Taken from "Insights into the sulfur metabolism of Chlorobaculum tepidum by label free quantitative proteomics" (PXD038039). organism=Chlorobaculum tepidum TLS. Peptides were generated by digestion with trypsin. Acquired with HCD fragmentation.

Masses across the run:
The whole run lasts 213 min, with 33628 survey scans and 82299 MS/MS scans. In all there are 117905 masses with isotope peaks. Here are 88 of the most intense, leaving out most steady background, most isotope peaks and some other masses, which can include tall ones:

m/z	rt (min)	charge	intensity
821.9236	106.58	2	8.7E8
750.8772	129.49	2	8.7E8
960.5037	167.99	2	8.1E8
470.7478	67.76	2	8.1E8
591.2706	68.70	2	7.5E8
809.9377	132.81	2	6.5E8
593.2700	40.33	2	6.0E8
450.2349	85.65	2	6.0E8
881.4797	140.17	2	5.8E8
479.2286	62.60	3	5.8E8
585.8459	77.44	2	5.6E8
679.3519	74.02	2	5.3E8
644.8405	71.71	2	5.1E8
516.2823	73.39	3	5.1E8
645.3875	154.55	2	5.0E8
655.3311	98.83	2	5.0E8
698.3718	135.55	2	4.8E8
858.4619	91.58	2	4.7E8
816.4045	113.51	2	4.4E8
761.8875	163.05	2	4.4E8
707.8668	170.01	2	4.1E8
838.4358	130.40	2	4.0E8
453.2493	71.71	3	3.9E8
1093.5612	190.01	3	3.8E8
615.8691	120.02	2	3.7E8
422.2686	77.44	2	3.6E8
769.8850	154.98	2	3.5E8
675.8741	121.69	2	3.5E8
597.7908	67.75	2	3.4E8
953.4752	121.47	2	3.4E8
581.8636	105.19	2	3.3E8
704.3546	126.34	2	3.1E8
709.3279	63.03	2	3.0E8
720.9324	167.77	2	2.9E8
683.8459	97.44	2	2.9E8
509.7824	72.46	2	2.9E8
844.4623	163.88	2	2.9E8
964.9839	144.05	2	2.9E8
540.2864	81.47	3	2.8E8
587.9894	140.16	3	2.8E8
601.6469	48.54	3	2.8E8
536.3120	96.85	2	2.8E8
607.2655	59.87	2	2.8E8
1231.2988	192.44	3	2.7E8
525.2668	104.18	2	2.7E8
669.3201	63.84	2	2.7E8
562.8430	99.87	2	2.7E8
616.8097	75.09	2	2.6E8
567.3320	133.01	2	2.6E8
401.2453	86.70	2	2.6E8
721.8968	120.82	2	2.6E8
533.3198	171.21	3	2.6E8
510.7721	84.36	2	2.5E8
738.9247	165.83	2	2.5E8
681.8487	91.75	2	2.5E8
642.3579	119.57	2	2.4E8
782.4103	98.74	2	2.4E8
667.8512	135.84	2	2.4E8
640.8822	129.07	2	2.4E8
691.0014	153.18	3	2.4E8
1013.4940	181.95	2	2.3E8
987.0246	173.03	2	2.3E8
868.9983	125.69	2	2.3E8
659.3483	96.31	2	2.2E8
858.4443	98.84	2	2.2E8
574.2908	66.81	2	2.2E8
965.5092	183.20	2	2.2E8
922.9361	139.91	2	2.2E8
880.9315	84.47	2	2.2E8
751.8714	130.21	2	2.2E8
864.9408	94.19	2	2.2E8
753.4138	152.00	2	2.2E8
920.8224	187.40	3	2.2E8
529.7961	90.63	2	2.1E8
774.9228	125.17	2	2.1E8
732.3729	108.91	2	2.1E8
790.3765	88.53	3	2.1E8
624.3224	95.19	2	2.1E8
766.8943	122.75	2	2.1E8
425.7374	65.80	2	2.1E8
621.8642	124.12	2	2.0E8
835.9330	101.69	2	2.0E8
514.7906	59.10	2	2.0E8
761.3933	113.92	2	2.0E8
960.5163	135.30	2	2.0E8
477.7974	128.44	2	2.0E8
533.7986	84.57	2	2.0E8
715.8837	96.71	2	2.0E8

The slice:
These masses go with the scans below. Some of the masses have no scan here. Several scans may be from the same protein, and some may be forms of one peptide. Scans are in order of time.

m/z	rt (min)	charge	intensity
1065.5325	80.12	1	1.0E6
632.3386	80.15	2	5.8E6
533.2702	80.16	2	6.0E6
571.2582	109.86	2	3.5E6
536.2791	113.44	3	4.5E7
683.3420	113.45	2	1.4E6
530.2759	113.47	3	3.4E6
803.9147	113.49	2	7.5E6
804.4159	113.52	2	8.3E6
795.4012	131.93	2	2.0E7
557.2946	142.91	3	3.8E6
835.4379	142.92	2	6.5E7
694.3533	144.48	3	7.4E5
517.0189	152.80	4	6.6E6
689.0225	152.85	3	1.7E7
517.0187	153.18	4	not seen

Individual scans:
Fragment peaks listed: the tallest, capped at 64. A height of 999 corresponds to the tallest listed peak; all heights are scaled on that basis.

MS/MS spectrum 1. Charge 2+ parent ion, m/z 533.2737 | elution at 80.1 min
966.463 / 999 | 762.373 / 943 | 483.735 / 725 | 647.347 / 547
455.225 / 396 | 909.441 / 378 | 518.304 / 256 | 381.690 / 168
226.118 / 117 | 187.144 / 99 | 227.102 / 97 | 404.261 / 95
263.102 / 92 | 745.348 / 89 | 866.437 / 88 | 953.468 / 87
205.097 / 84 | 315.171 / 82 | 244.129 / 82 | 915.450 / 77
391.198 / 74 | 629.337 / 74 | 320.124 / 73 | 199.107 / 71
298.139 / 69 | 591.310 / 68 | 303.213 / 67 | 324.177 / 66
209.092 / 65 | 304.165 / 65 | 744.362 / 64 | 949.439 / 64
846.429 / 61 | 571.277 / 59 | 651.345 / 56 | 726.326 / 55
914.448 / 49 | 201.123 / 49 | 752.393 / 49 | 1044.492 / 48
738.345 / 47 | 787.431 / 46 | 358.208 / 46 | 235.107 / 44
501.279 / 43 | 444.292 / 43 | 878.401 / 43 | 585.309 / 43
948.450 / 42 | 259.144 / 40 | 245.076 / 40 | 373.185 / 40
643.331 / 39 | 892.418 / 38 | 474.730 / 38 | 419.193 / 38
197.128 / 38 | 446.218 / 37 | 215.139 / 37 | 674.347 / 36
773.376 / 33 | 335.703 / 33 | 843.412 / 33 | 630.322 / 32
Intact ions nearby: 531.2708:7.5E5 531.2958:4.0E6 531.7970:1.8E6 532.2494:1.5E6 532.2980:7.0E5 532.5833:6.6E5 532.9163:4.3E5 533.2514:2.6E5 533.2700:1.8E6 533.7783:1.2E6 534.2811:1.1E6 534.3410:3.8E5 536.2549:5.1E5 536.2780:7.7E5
Peak identities:
303.213 y2+ +KR
404.261 y3+ +T
518.304 y4+ +N
647.347 y5+ +E
324.177 y5++
762.373 y6+ +D
381.690 y6++
909.441 y7+ +F
455.225 y7++
966.463 y8+ +G
483.735 y8++
304.165 b3+ +VGF
419.193 b4+ +D
446.218 b8++
501.279 y4-NH3+
629.337 y5-H2O+
630.322 y5-NH3+
315.171 y5-H2O++
744.362 y6-H2O+
745.348 y6-NH3+
892.418 y7-NH3+
948.450 y8-H2O+
949.439 y8-NH3+
474.730 y8-H2O++
391.198 a4+
205.097 int. GF
235.107 int. FD-CO
245.076 int. DE
263.102 int. FD
320.124 int. GFD
Ranked matches:
1. VGFDENTKR, strong, 90%

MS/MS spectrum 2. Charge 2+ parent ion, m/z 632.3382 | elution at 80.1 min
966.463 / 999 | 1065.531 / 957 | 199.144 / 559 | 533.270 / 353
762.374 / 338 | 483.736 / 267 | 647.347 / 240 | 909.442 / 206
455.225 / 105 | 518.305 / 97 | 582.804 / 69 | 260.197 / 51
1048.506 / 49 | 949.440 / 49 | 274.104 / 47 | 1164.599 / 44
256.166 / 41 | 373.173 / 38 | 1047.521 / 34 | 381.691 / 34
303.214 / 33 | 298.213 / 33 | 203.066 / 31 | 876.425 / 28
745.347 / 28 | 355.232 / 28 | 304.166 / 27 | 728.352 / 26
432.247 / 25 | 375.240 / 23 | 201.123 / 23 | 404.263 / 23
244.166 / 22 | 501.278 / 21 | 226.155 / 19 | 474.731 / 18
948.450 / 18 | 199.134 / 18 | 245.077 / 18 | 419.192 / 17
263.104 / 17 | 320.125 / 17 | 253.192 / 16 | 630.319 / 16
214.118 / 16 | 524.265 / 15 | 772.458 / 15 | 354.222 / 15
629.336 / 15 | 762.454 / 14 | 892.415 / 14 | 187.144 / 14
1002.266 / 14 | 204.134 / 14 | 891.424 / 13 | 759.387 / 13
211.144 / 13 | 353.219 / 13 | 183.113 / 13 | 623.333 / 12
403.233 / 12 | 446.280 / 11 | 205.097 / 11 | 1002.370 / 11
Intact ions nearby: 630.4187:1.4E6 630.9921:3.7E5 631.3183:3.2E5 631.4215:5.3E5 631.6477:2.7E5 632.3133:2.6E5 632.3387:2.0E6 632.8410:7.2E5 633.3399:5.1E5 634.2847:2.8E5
Compared with scan 1, the neutral mass is about 198.13 Da heavier. The two peak together, so the shorter may have broken off the longer in the ion source. Shared peaks include that scan's y4+, y5+, y6+, y6++, y7+, y7++, y8+ and y8++.
Peak identities:
303.214 y2+ +KR
404.263 y3+ +T
518.305 y4+ +N
647.347 y5+ +E
762.374 y6+ +D
381.691 y6++
909.442 y7+ +F
455.225 y7++
966.463 y8+ +G
483.736 y8++
1065.531 y9+ +V
533.270 y9++
1164.599 y10+ +V
582.804 y10++
199.144 b2+ +VV
298.213 b3+ +V
355.232 b4+ +G
501.278 y4-NH3+
629.336 y5-H2O+
630.319 y5-NH3+
745.347 y6-NH3+
891.424 y7-H2O+
892.415 y7-NH3+
948.450 y8-H2O+
949.440 y8-NH3+
474.731 y8-H2O++
1047.521 y9-H2O+
1048.506 y9-NH3+
524.265 y9-H2O++
623.333 prec-H2O++
205.097 int. GF
245.077 int. DE
256.166 int. VVG
263.104 int. FD
304.166 int. VGF
320.125 int. GFD
403.233 int. VVGF
419.192 int. VGFD
Ranked matches:
1. VVVGFDENTKR, very strong, 99%

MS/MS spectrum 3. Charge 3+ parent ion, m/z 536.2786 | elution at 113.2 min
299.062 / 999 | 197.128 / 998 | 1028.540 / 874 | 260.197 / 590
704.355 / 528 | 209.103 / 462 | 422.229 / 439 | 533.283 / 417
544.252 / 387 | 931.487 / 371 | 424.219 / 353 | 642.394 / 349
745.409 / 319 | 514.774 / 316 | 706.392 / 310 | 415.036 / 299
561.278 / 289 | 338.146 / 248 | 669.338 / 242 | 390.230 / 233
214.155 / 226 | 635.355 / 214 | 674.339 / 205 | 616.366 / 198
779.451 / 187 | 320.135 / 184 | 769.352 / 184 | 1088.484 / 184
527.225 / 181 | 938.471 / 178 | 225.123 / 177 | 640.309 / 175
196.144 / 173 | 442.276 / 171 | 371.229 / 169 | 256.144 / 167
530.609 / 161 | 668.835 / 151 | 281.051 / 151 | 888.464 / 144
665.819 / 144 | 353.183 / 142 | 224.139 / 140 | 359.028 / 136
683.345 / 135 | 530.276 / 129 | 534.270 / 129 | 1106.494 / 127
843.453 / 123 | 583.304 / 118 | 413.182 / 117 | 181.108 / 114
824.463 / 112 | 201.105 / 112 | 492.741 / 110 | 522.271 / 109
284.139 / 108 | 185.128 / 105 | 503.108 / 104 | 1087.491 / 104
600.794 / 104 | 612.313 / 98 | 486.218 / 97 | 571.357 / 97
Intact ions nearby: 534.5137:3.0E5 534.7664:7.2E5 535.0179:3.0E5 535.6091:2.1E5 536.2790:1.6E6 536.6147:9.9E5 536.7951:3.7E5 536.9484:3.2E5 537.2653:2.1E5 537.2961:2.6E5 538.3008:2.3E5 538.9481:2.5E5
Peak identities:
260.197 y2+ +IK
616.366 y5+ +NIE
745.409 y6+ +E
931.487 y7+ +W
1028.540 y8+ +P
514.774 y8++
583.304 y9++ +H
683.345 y11++ +EA
371.229 y3-H2O+
674.339 y11-H2O++
224.139 b2-H2O+
225.123 b2-NH3+
353.183 b3-H2O+
424.219 b4-H2O+
561.278 b5-H2O+
1087.491 b9-H2O+
1088.484 b9-NH3+
544.252 b9-H2O++
600.794 b10-H2O++
214.155 a2+
530.276 prec-H2O+++
320.135 int. EAH-H2O
338.146 int. EAH
413.182 int. PWE
486.218 int. ENIE
527.225 int. PWEN
640.309 int. PWENI
769.352 int. PWENIE
530.609 prec-H2O+++ M+1
Ranked matches:
1. QLEAHPWENIEIK, very strong, 99%

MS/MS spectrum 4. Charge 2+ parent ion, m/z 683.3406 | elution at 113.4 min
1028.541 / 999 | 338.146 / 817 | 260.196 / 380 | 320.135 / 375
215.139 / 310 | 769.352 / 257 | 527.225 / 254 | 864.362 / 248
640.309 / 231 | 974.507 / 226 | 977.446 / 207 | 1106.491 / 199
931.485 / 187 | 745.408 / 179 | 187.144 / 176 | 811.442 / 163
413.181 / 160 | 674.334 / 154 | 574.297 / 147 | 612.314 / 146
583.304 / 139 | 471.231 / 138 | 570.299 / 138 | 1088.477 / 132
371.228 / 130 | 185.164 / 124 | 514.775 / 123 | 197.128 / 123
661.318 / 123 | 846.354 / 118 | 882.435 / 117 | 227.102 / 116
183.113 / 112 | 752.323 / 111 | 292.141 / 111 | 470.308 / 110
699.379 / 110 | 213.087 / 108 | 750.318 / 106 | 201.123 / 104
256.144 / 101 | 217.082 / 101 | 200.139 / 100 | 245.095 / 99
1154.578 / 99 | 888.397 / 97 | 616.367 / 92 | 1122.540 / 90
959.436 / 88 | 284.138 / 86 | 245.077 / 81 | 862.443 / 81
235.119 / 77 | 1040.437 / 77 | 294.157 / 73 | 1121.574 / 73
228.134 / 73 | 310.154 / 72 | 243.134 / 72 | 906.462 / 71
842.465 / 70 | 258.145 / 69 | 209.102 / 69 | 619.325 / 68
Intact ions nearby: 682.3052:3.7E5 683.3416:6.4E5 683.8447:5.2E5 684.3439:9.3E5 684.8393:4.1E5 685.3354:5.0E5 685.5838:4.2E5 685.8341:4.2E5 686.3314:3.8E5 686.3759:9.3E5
Against scan 3, this peptide measures about 241.15 Da lighter. The two peak together, so the shorter may have broken off the longer in the ion source. Shared peaks include that scan's y2+, y5+, y6+, y7+, y8+, y8++ and y9++.
Peak identities:
260.196 y2+ +IK
616.367 y5+ +NIE
745.408 y6+ +E
931.485 y7+ +W
1028.541 y8+ +P
514.775 y8++
583.304 y9++ +H
338.146 b3+ +EAH
750.318 b6+ +PWE
864.362 b7+ +N
977.446 b8+ +I
1106.491 b9+ +E
371.228 y3-H2O+
574.297 y9-H2O++
320.135 b3-H2O+
846.354 b7-H2O+
959.436 b8-H2O+
1088.477 b9-H2O+
310.154 a3+
674.334 prec-H2O++
200.139 int. NI-CO
209.102 int. AH
215.139 int. IE-CO
228.134 int. NI
235.119 int. HP
243.134 int. IE
256.144 int. PW-CO
284.138 int. PW
413.181 int. PWE
527.225 int. PWEN
640.309 int. PWENI
769.352 int. PWENIE
Ranked matches:
1. EAHPWENIEIK, very strong, 99%

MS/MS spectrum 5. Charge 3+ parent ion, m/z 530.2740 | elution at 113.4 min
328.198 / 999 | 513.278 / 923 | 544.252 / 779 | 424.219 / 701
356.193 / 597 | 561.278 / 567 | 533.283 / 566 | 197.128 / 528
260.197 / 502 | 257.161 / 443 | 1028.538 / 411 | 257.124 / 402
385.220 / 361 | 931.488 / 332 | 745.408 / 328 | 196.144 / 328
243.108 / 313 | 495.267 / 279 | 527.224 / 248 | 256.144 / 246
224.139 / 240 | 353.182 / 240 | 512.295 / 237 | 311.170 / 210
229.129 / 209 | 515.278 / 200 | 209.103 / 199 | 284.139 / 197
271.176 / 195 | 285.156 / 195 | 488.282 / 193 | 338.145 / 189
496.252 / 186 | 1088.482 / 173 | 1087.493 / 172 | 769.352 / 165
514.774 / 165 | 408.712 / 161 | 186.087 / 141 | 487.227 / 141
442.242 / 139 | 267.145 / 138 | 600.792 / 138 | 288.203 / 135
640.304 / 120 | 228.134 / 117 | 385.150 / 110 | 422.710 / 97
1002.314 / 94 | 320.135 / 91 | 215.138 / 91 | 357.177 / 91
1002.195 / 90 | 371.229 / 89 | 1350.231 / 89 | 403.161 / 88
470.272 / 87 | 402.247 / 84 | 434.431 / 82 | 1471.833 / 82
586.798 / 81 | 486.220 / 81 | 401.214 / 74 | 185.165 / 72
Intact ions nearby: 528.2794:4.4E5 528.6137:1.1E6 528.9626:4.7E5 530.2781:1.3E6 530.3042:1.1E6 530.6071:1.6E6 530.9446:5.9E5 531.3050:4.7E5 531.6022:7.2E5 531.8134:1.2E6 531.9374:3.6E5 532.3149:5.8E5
Relative to scan 3, the neutral mass is about 18.01 Da lighter. The peaks in common include scan 3's y2+, y6+, y7+, y8+ and y8++.
Peak identities:
260.197 y2+ +IK
745.408 y6+
931.488 y7+ +W
1028.538 y8+ +P
514.774 y8++
353.182 b3+ +QLE(-h2o)
424.219 b4+ +A
561.278 b5+ +H
422.710 b7++ +PW
487.227 b8++ +E
1087.493 b9+ +N
544.252 b9++
600.792 b10++ +I
371.229 y3-H2O+
224.139 b2-H2O+
533.283 a5+
320.135 int. E(-h2o)AH
357.177 int. ENI
486.220 int. ENIE
527.224 int. PWEN
769.352 int. PWENIE
515.278 y8++ M+1
Ranked matches:
1. QLE(-h2o)AHPWENIEIK, moderate, 80%

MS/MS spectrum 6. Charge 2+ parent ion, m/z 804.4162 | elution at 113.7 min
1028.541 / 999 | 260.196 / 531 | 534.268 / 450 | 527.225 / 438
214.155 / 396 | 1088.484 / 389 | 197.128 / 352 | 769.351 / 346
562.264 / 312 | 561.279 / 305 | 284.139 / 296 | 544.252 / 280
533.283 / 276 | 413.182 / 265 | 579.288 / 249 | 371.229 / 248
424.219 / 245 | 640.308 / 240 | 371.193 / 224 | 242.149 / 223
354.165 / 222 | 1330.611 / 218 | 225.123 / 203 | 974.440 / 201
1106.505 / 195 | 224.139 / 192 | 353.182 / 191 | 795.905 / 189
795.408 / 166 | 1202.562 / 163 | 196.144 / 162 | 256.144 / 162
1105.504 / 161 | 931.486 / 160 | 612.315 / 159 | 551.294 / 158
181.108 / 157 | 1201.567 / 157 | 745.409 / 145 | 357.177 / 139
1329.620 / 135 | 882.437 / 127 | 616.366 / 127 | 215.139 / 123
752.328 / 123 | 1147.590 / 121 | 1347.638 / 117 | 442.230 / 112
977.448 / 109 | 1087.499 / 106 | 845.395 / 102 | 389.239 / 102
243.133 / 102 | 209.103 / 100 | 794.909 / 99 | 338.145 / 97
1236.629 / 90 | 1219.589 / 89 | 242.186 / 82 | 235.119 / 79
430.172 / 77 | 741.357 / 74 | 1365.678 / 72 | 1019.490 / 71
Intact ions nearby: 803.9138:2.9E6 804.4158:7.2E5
Peak identities:
260.196 y2+ +IK
389.239 y3+ +E
616.366 y5+ +NI
745.409 y6+ +E
931.486 y7+ +W
1028.541 y8+ +P
1236.629 y10+ +AH
1365.678 y11+ +E
242.149 b2+ +QL
371.193 b3+ +E
442.230 b4+ +A
579.288 b5+ +H
1105.504 b9+
1347.638 b11+ +IE
242.186 y2-H2O+
371.229 y3-H2O+
1147.590 y9-H2O+
224.139 b2-H2O+
225.123 b2-NH3+
353.182 b3-H2O+
354.165 b3-NH3+
424.219 b4-H2O+
561.279 b5-H2O+
562.264 b5-NH3+
845.395 b7-NH3+
974.440 b8-NH3+
1087.499 b9-H2O+
1088.484 b9-NH3+
544.252 b9-H2O++
1201.567 b10-NH3+
1329.620 b11-H2O+
1330.611 b11-NH3+
214.155 a2+
551.294 a5+
794.909 prec-H2O++
795.408 prec-NH3++
181.108 int. AH-CO
209.103 int. AH
215.139 int. LE-CO
235.119 int. HP
243.133 int. LE
256.144 int. PW-CO
284.139 int. PW
338.145 int. EAH
357.177 int. ENI
413.182 int. PWE
430.172 int. WEN
527.225 int. PWEN
640.308 int. PWENI
769.351 int. PWENIE
795.905 prec-NH3++ M+1
1106.505 b9+ M+1
1202.562 b10-NH3+ M+1
Ranked matches:
1. QLEAHPWENIEIK isolated at M+1, very strong, 99%

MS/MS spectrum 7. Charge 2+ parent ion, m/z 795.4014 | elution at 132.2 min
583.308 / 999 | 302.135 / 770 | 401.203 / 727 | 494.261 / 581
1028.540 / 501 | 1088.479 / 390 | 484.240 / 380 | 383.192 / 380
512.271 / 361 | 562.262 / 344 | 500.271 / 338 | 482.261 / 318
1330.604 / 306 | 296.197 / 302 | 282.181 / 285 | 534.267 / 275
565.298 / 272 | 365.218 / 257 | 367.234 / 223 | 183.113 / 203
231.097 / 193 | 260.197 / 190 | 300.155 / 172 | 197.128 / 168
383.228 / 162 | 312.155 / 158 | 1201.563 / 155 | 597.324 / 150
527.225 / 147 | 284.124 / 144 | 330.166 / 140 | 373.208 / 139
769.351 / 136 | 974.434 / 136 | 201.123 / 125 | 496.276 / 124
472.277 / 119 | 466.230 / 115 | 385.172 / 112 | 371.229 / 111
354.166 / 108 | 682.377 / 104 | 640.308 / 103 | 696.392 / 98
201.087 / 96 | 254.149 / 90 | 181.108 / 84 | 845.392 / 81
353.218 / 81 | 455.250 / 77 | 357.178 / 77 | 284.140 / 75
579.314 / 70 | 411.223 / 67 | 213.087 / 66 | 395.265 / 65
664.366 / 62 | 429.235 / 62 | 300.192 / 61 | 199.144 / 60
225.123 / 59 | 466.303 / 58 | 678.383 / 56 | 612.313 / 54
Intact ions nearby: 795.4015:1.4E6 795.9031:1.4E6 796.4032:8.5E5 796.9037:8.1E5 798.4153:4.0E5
Compared with scan 3, this peptide measures about 17.03 Da lighter. Shared peaks include scan 3's y2+, y8+ and y9++.
Peak identities:
260.197 y2+ +IK
373.208 y6++
1028.540 y8+ +PW
583.308 y9++ +H
225.123 b2+ +(pyro)-QL
354.166 b3+ +E
562.262 b5+ +AH
845.392 b7+ +PW
974.434 b8+ +E
1088.479 b9+ +N
1201.563 b10+ +I
1330.604 b11+ +E
371.229 y3-H2O+
197.128 a2+
534.267 a5+
357.178 int. ENI
527.225 int. PWEN
640.308 int. PWENI
769.351 int. PWENIE
Ranked matches:
1. (pyro)-QLEAHPWENIEIK, very strong, 99%

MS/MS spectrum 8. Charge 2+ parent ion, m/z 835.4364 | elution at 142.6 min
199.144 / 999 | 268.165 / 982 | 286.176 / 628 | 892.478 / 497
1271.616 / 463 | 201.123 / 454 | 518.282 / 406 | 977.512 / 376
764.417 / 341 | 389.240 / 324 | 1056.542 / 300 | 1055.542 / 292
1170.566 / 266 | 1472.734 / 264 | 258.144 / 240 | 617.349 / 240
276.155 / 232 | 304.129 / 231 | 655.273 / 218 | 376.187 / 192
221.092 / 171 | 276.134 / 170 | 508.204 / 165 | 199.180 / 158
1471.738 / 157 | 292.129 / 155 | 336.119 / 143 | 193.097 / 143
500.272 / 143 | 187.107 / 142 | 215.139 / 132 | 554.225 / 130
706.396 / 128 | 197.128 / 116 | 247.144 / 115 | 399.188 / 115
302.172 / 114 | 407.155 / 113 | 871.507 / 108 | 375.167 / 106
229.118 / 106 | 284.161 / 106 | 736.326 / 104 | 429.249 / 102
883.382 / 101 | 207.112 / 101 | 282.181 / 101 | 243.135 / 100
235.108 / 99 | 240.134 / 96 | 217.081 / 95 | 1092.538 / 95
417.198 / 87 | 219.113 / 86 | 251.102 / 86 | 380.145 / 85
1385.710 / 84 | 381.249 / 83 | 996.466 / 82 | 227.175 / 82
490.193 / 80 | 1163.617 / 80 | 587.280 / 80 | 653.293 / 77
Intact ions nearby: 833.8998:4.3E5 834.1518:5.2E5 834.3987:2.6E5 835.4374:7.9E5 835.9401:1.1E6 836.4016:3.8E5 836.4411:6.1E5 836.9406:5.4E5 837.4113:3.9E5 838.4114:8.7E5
Peak identities:
276.155 y2+ +EK
389.240 y3+ +I
518.282 y4+ +E
617.349 y5+ +V
764.417 y6+ +F
892.478 y8+ +GA
1055.542 y9+ +Y
1170.566 y10+ +D
1271.616 y11+ +T
1471.738 y13+ +SI
199.144 b2+ +VV
286.176 b3+ +S
258.144 y2-H2O+
500.272 y4-H2O+
268.165 b3-H2O+
381.249 b4-H2O+
187.107 int. VS
193.097 int. YG-CO
197.128 int. IT-H2O
201.123 int. SI
215.139 int. IT
217.081 int. TD
219.113 int. AF
221.092 int. YG
229.118 int. VE
243.135 int. EI
247.144 int. FV
276.134 int. GAF
284.161 int. SIT-H2O
292.129 int. YGA
302.172 int. SIT
336.119 int. DYG
376.187 int. FVE
380.145 int. TDY
407.155 int. DYGA
417.198 int. SITD
1056.542 y9+ M+1
1472.734 y13+ M+1
Ranked matches:
1. VVSITDYGAFVEIEK, very strong, 99%

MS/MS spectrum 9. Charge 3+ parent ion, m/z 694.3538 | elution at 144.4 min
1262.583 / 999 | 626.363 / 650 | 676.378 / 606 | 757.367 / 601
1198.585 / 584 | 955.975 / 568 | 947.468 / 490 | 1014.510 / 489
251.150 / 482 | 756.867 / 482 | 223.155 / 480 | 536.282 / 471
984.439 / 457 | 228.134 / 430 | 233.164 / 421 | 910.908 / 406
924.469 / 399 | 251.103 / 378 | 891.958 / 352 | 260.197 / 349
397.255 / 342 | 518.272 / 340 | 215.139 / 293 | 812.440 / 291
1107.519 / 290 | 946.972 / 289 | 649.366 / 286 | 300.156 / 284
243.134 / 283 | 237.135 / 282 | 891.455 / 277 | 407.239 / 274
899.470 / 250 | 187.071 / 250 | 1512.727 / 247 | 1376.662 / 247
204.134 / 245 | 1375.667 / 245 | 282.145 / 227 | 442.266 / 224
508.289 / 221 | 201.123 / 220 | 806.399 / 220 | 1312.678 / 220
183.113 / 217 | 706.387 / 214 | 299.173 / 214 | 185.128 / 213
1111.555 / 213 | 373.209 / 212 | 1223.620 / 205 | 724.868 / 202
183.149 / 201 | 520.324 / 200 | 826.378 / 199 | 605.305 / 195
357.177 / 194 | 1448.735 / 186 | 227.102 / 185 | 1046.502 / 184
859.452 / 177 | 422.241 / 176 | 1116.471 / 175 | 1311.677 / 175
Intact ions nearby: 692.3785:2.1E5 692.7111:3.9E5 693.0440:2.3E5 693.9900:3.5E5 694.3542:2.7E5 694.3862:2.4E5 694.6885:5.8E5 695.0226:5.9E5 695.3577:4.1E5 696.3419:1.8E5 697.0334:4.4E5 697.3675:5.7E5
Peak identities:
260.197 y2+ +IK
397.255 y3+ +H
626.363 y5+ +TQ
812.440 y6+ +W
899.470 y7+ +S
1046.502 y8+ +M(ox)
1262.583 y10+ +SE
1375.667 y11+ +I
1512.727 y12+ +H
756.867 y12++
806.399 y13++ +V
891.455 y15++ +GL
955.975 y16++ +E
300.156 b3+ +GIE
357.177 b4+ +G
706.387 b7+ +LVH
518.272 b10++ +ISE
508.289 y4-NH3+
1111.555 y9-CH4SO+
1198.585 y10-CH4SO+
1311.677 y11-CH4SO+
1448.735 y12-CH4SO+
724.868 y12-CH4SO++
859.452 y15-CH4SO++
946.972 y16-H2O++
947.468 y16-NH3++
282.145 b3-H2O+
407.239 int. GLVH
757.367 y12++ M+1
891.958 y15++ M+1
1312.678 y11-CH4SO+ M+1
1376.662 y11+ M+1
Ranked matches:
1. GIEGLVHISEM(ox)SWTQHIK, very strong, 99%

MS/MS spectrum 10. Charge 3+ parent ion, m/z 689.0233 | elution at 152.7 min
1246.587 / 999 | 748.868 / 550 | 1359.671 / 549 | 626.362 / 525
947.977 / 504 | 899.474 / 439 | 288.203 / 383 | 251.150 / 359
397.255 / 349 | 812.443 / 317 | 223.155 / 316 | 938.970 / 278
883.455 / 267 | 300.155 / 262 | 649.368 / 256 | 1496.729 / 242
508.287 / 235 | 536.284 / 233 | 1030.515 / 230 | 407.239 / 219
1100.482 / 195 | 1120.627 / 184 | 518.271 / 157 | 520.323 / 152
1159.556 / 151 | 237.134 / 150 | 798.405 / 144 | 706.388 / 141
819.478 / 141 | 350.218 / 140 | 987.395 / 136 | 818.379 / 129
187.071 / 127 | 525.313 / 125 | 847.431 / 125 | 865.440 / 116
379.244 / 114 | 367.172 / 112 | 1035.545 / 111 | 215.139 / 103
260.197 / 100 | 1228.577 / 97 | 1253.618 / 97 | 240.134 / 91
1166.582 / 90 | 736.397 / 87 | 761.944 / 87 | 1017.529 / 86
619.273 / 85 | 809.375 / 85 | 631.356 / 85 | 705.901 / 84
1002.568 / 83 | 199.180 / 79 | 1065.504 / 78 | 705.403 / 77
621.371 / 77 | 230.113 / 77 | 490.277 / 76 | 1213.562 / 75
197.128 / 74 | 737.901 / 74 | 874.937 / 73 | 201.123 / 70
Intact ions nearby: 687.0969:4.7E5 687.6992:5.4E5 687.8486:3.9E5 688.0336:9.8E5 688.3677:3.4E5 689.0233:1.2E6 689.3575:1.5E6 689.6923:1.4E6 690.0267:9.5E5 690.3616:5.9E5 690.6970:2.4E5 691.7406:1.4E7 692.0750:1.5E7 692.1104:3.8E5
Against scan 9, the neutral mass is about 15.99 Da lighter. Shared peaks include scan 9's b3+, b7+, b10++, y2+, y3+, y5+, y6+ and y7+. Shifted by that mass, divided by the ion's charge: scan 9's y8+ to 1030.515, y10+ to 1246.587, y11+ to 1359.671, y12+ to 1496.729, y12++ to 748.868.
Peak identities:
260.197 y2+ +IK
397.255 y3+ +H
525.313 y4+ +Q
626.362 y5+ +T
812.443 y6+ +W
899.474 y7+ +S
1030.515 y8+ +M
1159.556 y9+ +E
1246.587 y10+ +S
1359.671 y11+ +I
1496.729 y12+ +H
748.868 y12++
798.405 y13++ +V
883.455 y15++ +GL
947.977 y16++ +E
300.155 b3+ +GIE
706.388 b7+
819.478 b8+ +I
1035.545 b10+ +SE
518.271 b10++
1166.582 b11+ +M
1253.618 b12+ +S
379.244 y3-H2O+
508.287 y4-NH3+
1228.577 y10-H2O+
874.937 y15-NH3++
938.970 y16-H2O++
1017.529 b10-H2O+
187.071 int. EG
201.123 int. IS
223.155 int. HI-CO
230.113 int. TQ
237.134 int. VH
251.150 int. HI
350.218 int. LVH
367.172 int. TQH
407.239 int. GLVH
Ranked matches:
1. GIEGLVHISEMSWTQHIK, very strong, 99%

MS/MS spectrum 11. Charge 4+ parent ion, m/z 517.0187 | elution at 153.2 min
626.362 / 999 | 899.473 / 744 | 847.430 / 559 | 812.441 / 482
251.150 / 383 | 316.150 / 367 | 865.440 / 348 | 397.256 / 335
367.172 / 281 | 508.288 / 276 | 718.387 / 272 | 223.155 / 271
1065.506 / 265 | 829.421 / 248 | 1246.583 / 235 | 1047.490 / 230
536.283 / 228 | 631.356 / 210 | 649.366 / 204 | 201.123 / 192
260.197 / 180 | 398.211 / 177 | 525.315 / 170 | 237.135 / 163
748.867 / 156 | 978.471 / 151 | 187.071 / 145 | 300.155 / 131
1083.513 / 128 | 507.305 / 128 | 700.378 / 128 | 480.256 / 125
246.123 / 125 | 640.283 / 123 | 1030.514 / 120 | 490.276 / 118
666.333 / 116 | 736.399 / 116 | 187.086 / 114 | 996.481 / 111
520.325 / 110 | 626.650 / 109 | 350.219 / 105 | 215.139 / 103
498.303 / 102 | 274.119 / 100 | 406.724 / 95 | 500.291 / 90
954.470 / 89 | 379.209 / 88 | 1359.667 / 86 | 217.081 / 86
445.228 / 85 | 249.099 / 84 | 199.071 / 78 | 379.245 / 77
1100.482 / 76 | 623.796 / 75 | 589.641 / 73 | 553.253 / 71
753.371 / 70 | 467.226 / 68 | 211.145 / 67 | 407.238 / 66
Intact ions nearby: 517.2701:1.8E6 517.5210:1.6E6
The same neutral mass as scan 10, in a different charge state. The peaks in common include scan 10's y4+, y5+, y6+, y7+, y8+, y10+, y11+ and y12++.
Peak identities:
260.197 y2+ +IK
397.256 y3+ +H
525.315 y4+ +Q
626.362 y5+ +T
812.441 y6+ +W
406.724 y6++
899.473 y7+ +S
1030.514 y8+ +M
1246.583 y10+ +SE
623.796 y10++
1359.667 y11+ +I
748.867 y12++ +H
300.155 b3+ +GIE
379.245 y3-H2O+
507.305 y4-H2O+
508.288 y4-NH3+
398.211 y6-NH3++
350.219 int. LVH
367.172 int. TQH
379.209 int. QHI
407.238 int. GLVH
467.226 int. HISE
480.256 int. TQHI
553.253 int. WTQH
Ranked matches:
1. GIEGLVHISEMSWTQHIK, very strong, 98%

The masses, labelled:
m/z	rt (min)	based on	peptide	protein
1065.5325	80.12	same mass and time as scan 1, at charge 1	VGFDENTKR	rpsA
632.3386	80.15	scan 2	VVVGFDENTKR	rpsA
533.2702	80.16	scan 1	VGFDENTKR	rpsA
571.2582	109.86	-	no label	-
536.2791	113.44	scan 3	QLEAHPWENIEIK	rpsA
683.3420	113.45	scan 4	EAHPWENIEIK	rpsA
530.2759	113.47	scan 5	QLE(-h2o)AHPWENIEIK (uncertain)	rpsA, if the peptide is right
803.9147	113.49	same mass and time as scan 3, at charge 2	QLEAHPWENIEIK	rpsA
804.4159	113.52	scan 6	QLEAHPWENIEIK isolated at M+1	rpsA
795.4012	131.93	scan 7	(pyro)-QLEAHPWENIEIK	rpsA
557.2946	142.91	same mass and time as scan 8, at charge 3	VVSITDYGAFVEIEK	rpsA
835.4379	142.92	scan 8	VVSITDYGAFVEIEK	rpsA
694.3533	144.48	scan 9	GIEGLVHISEM(ox)SWTQHIK	rpsA
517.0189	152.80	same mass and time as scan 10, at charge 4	GIEGLVHISEMSWTQHIK	rpsA
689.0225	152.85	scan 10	GIEGLVHISEMSWTQHIK	rpsA
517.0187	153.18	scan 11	GIEGLVHISEMSWTQHIK	rpsA

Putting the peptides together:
- Scans 1, 2, 3, 4, 6, 7, 8, 9, 10 and 11: 6 peptides of 30S ribosomal protein S1 (rpsA, Q8KFN4). These scans cover residues 235-245, 252-264 and 275-307 of its 550 residues. Scan 5 may belong here too.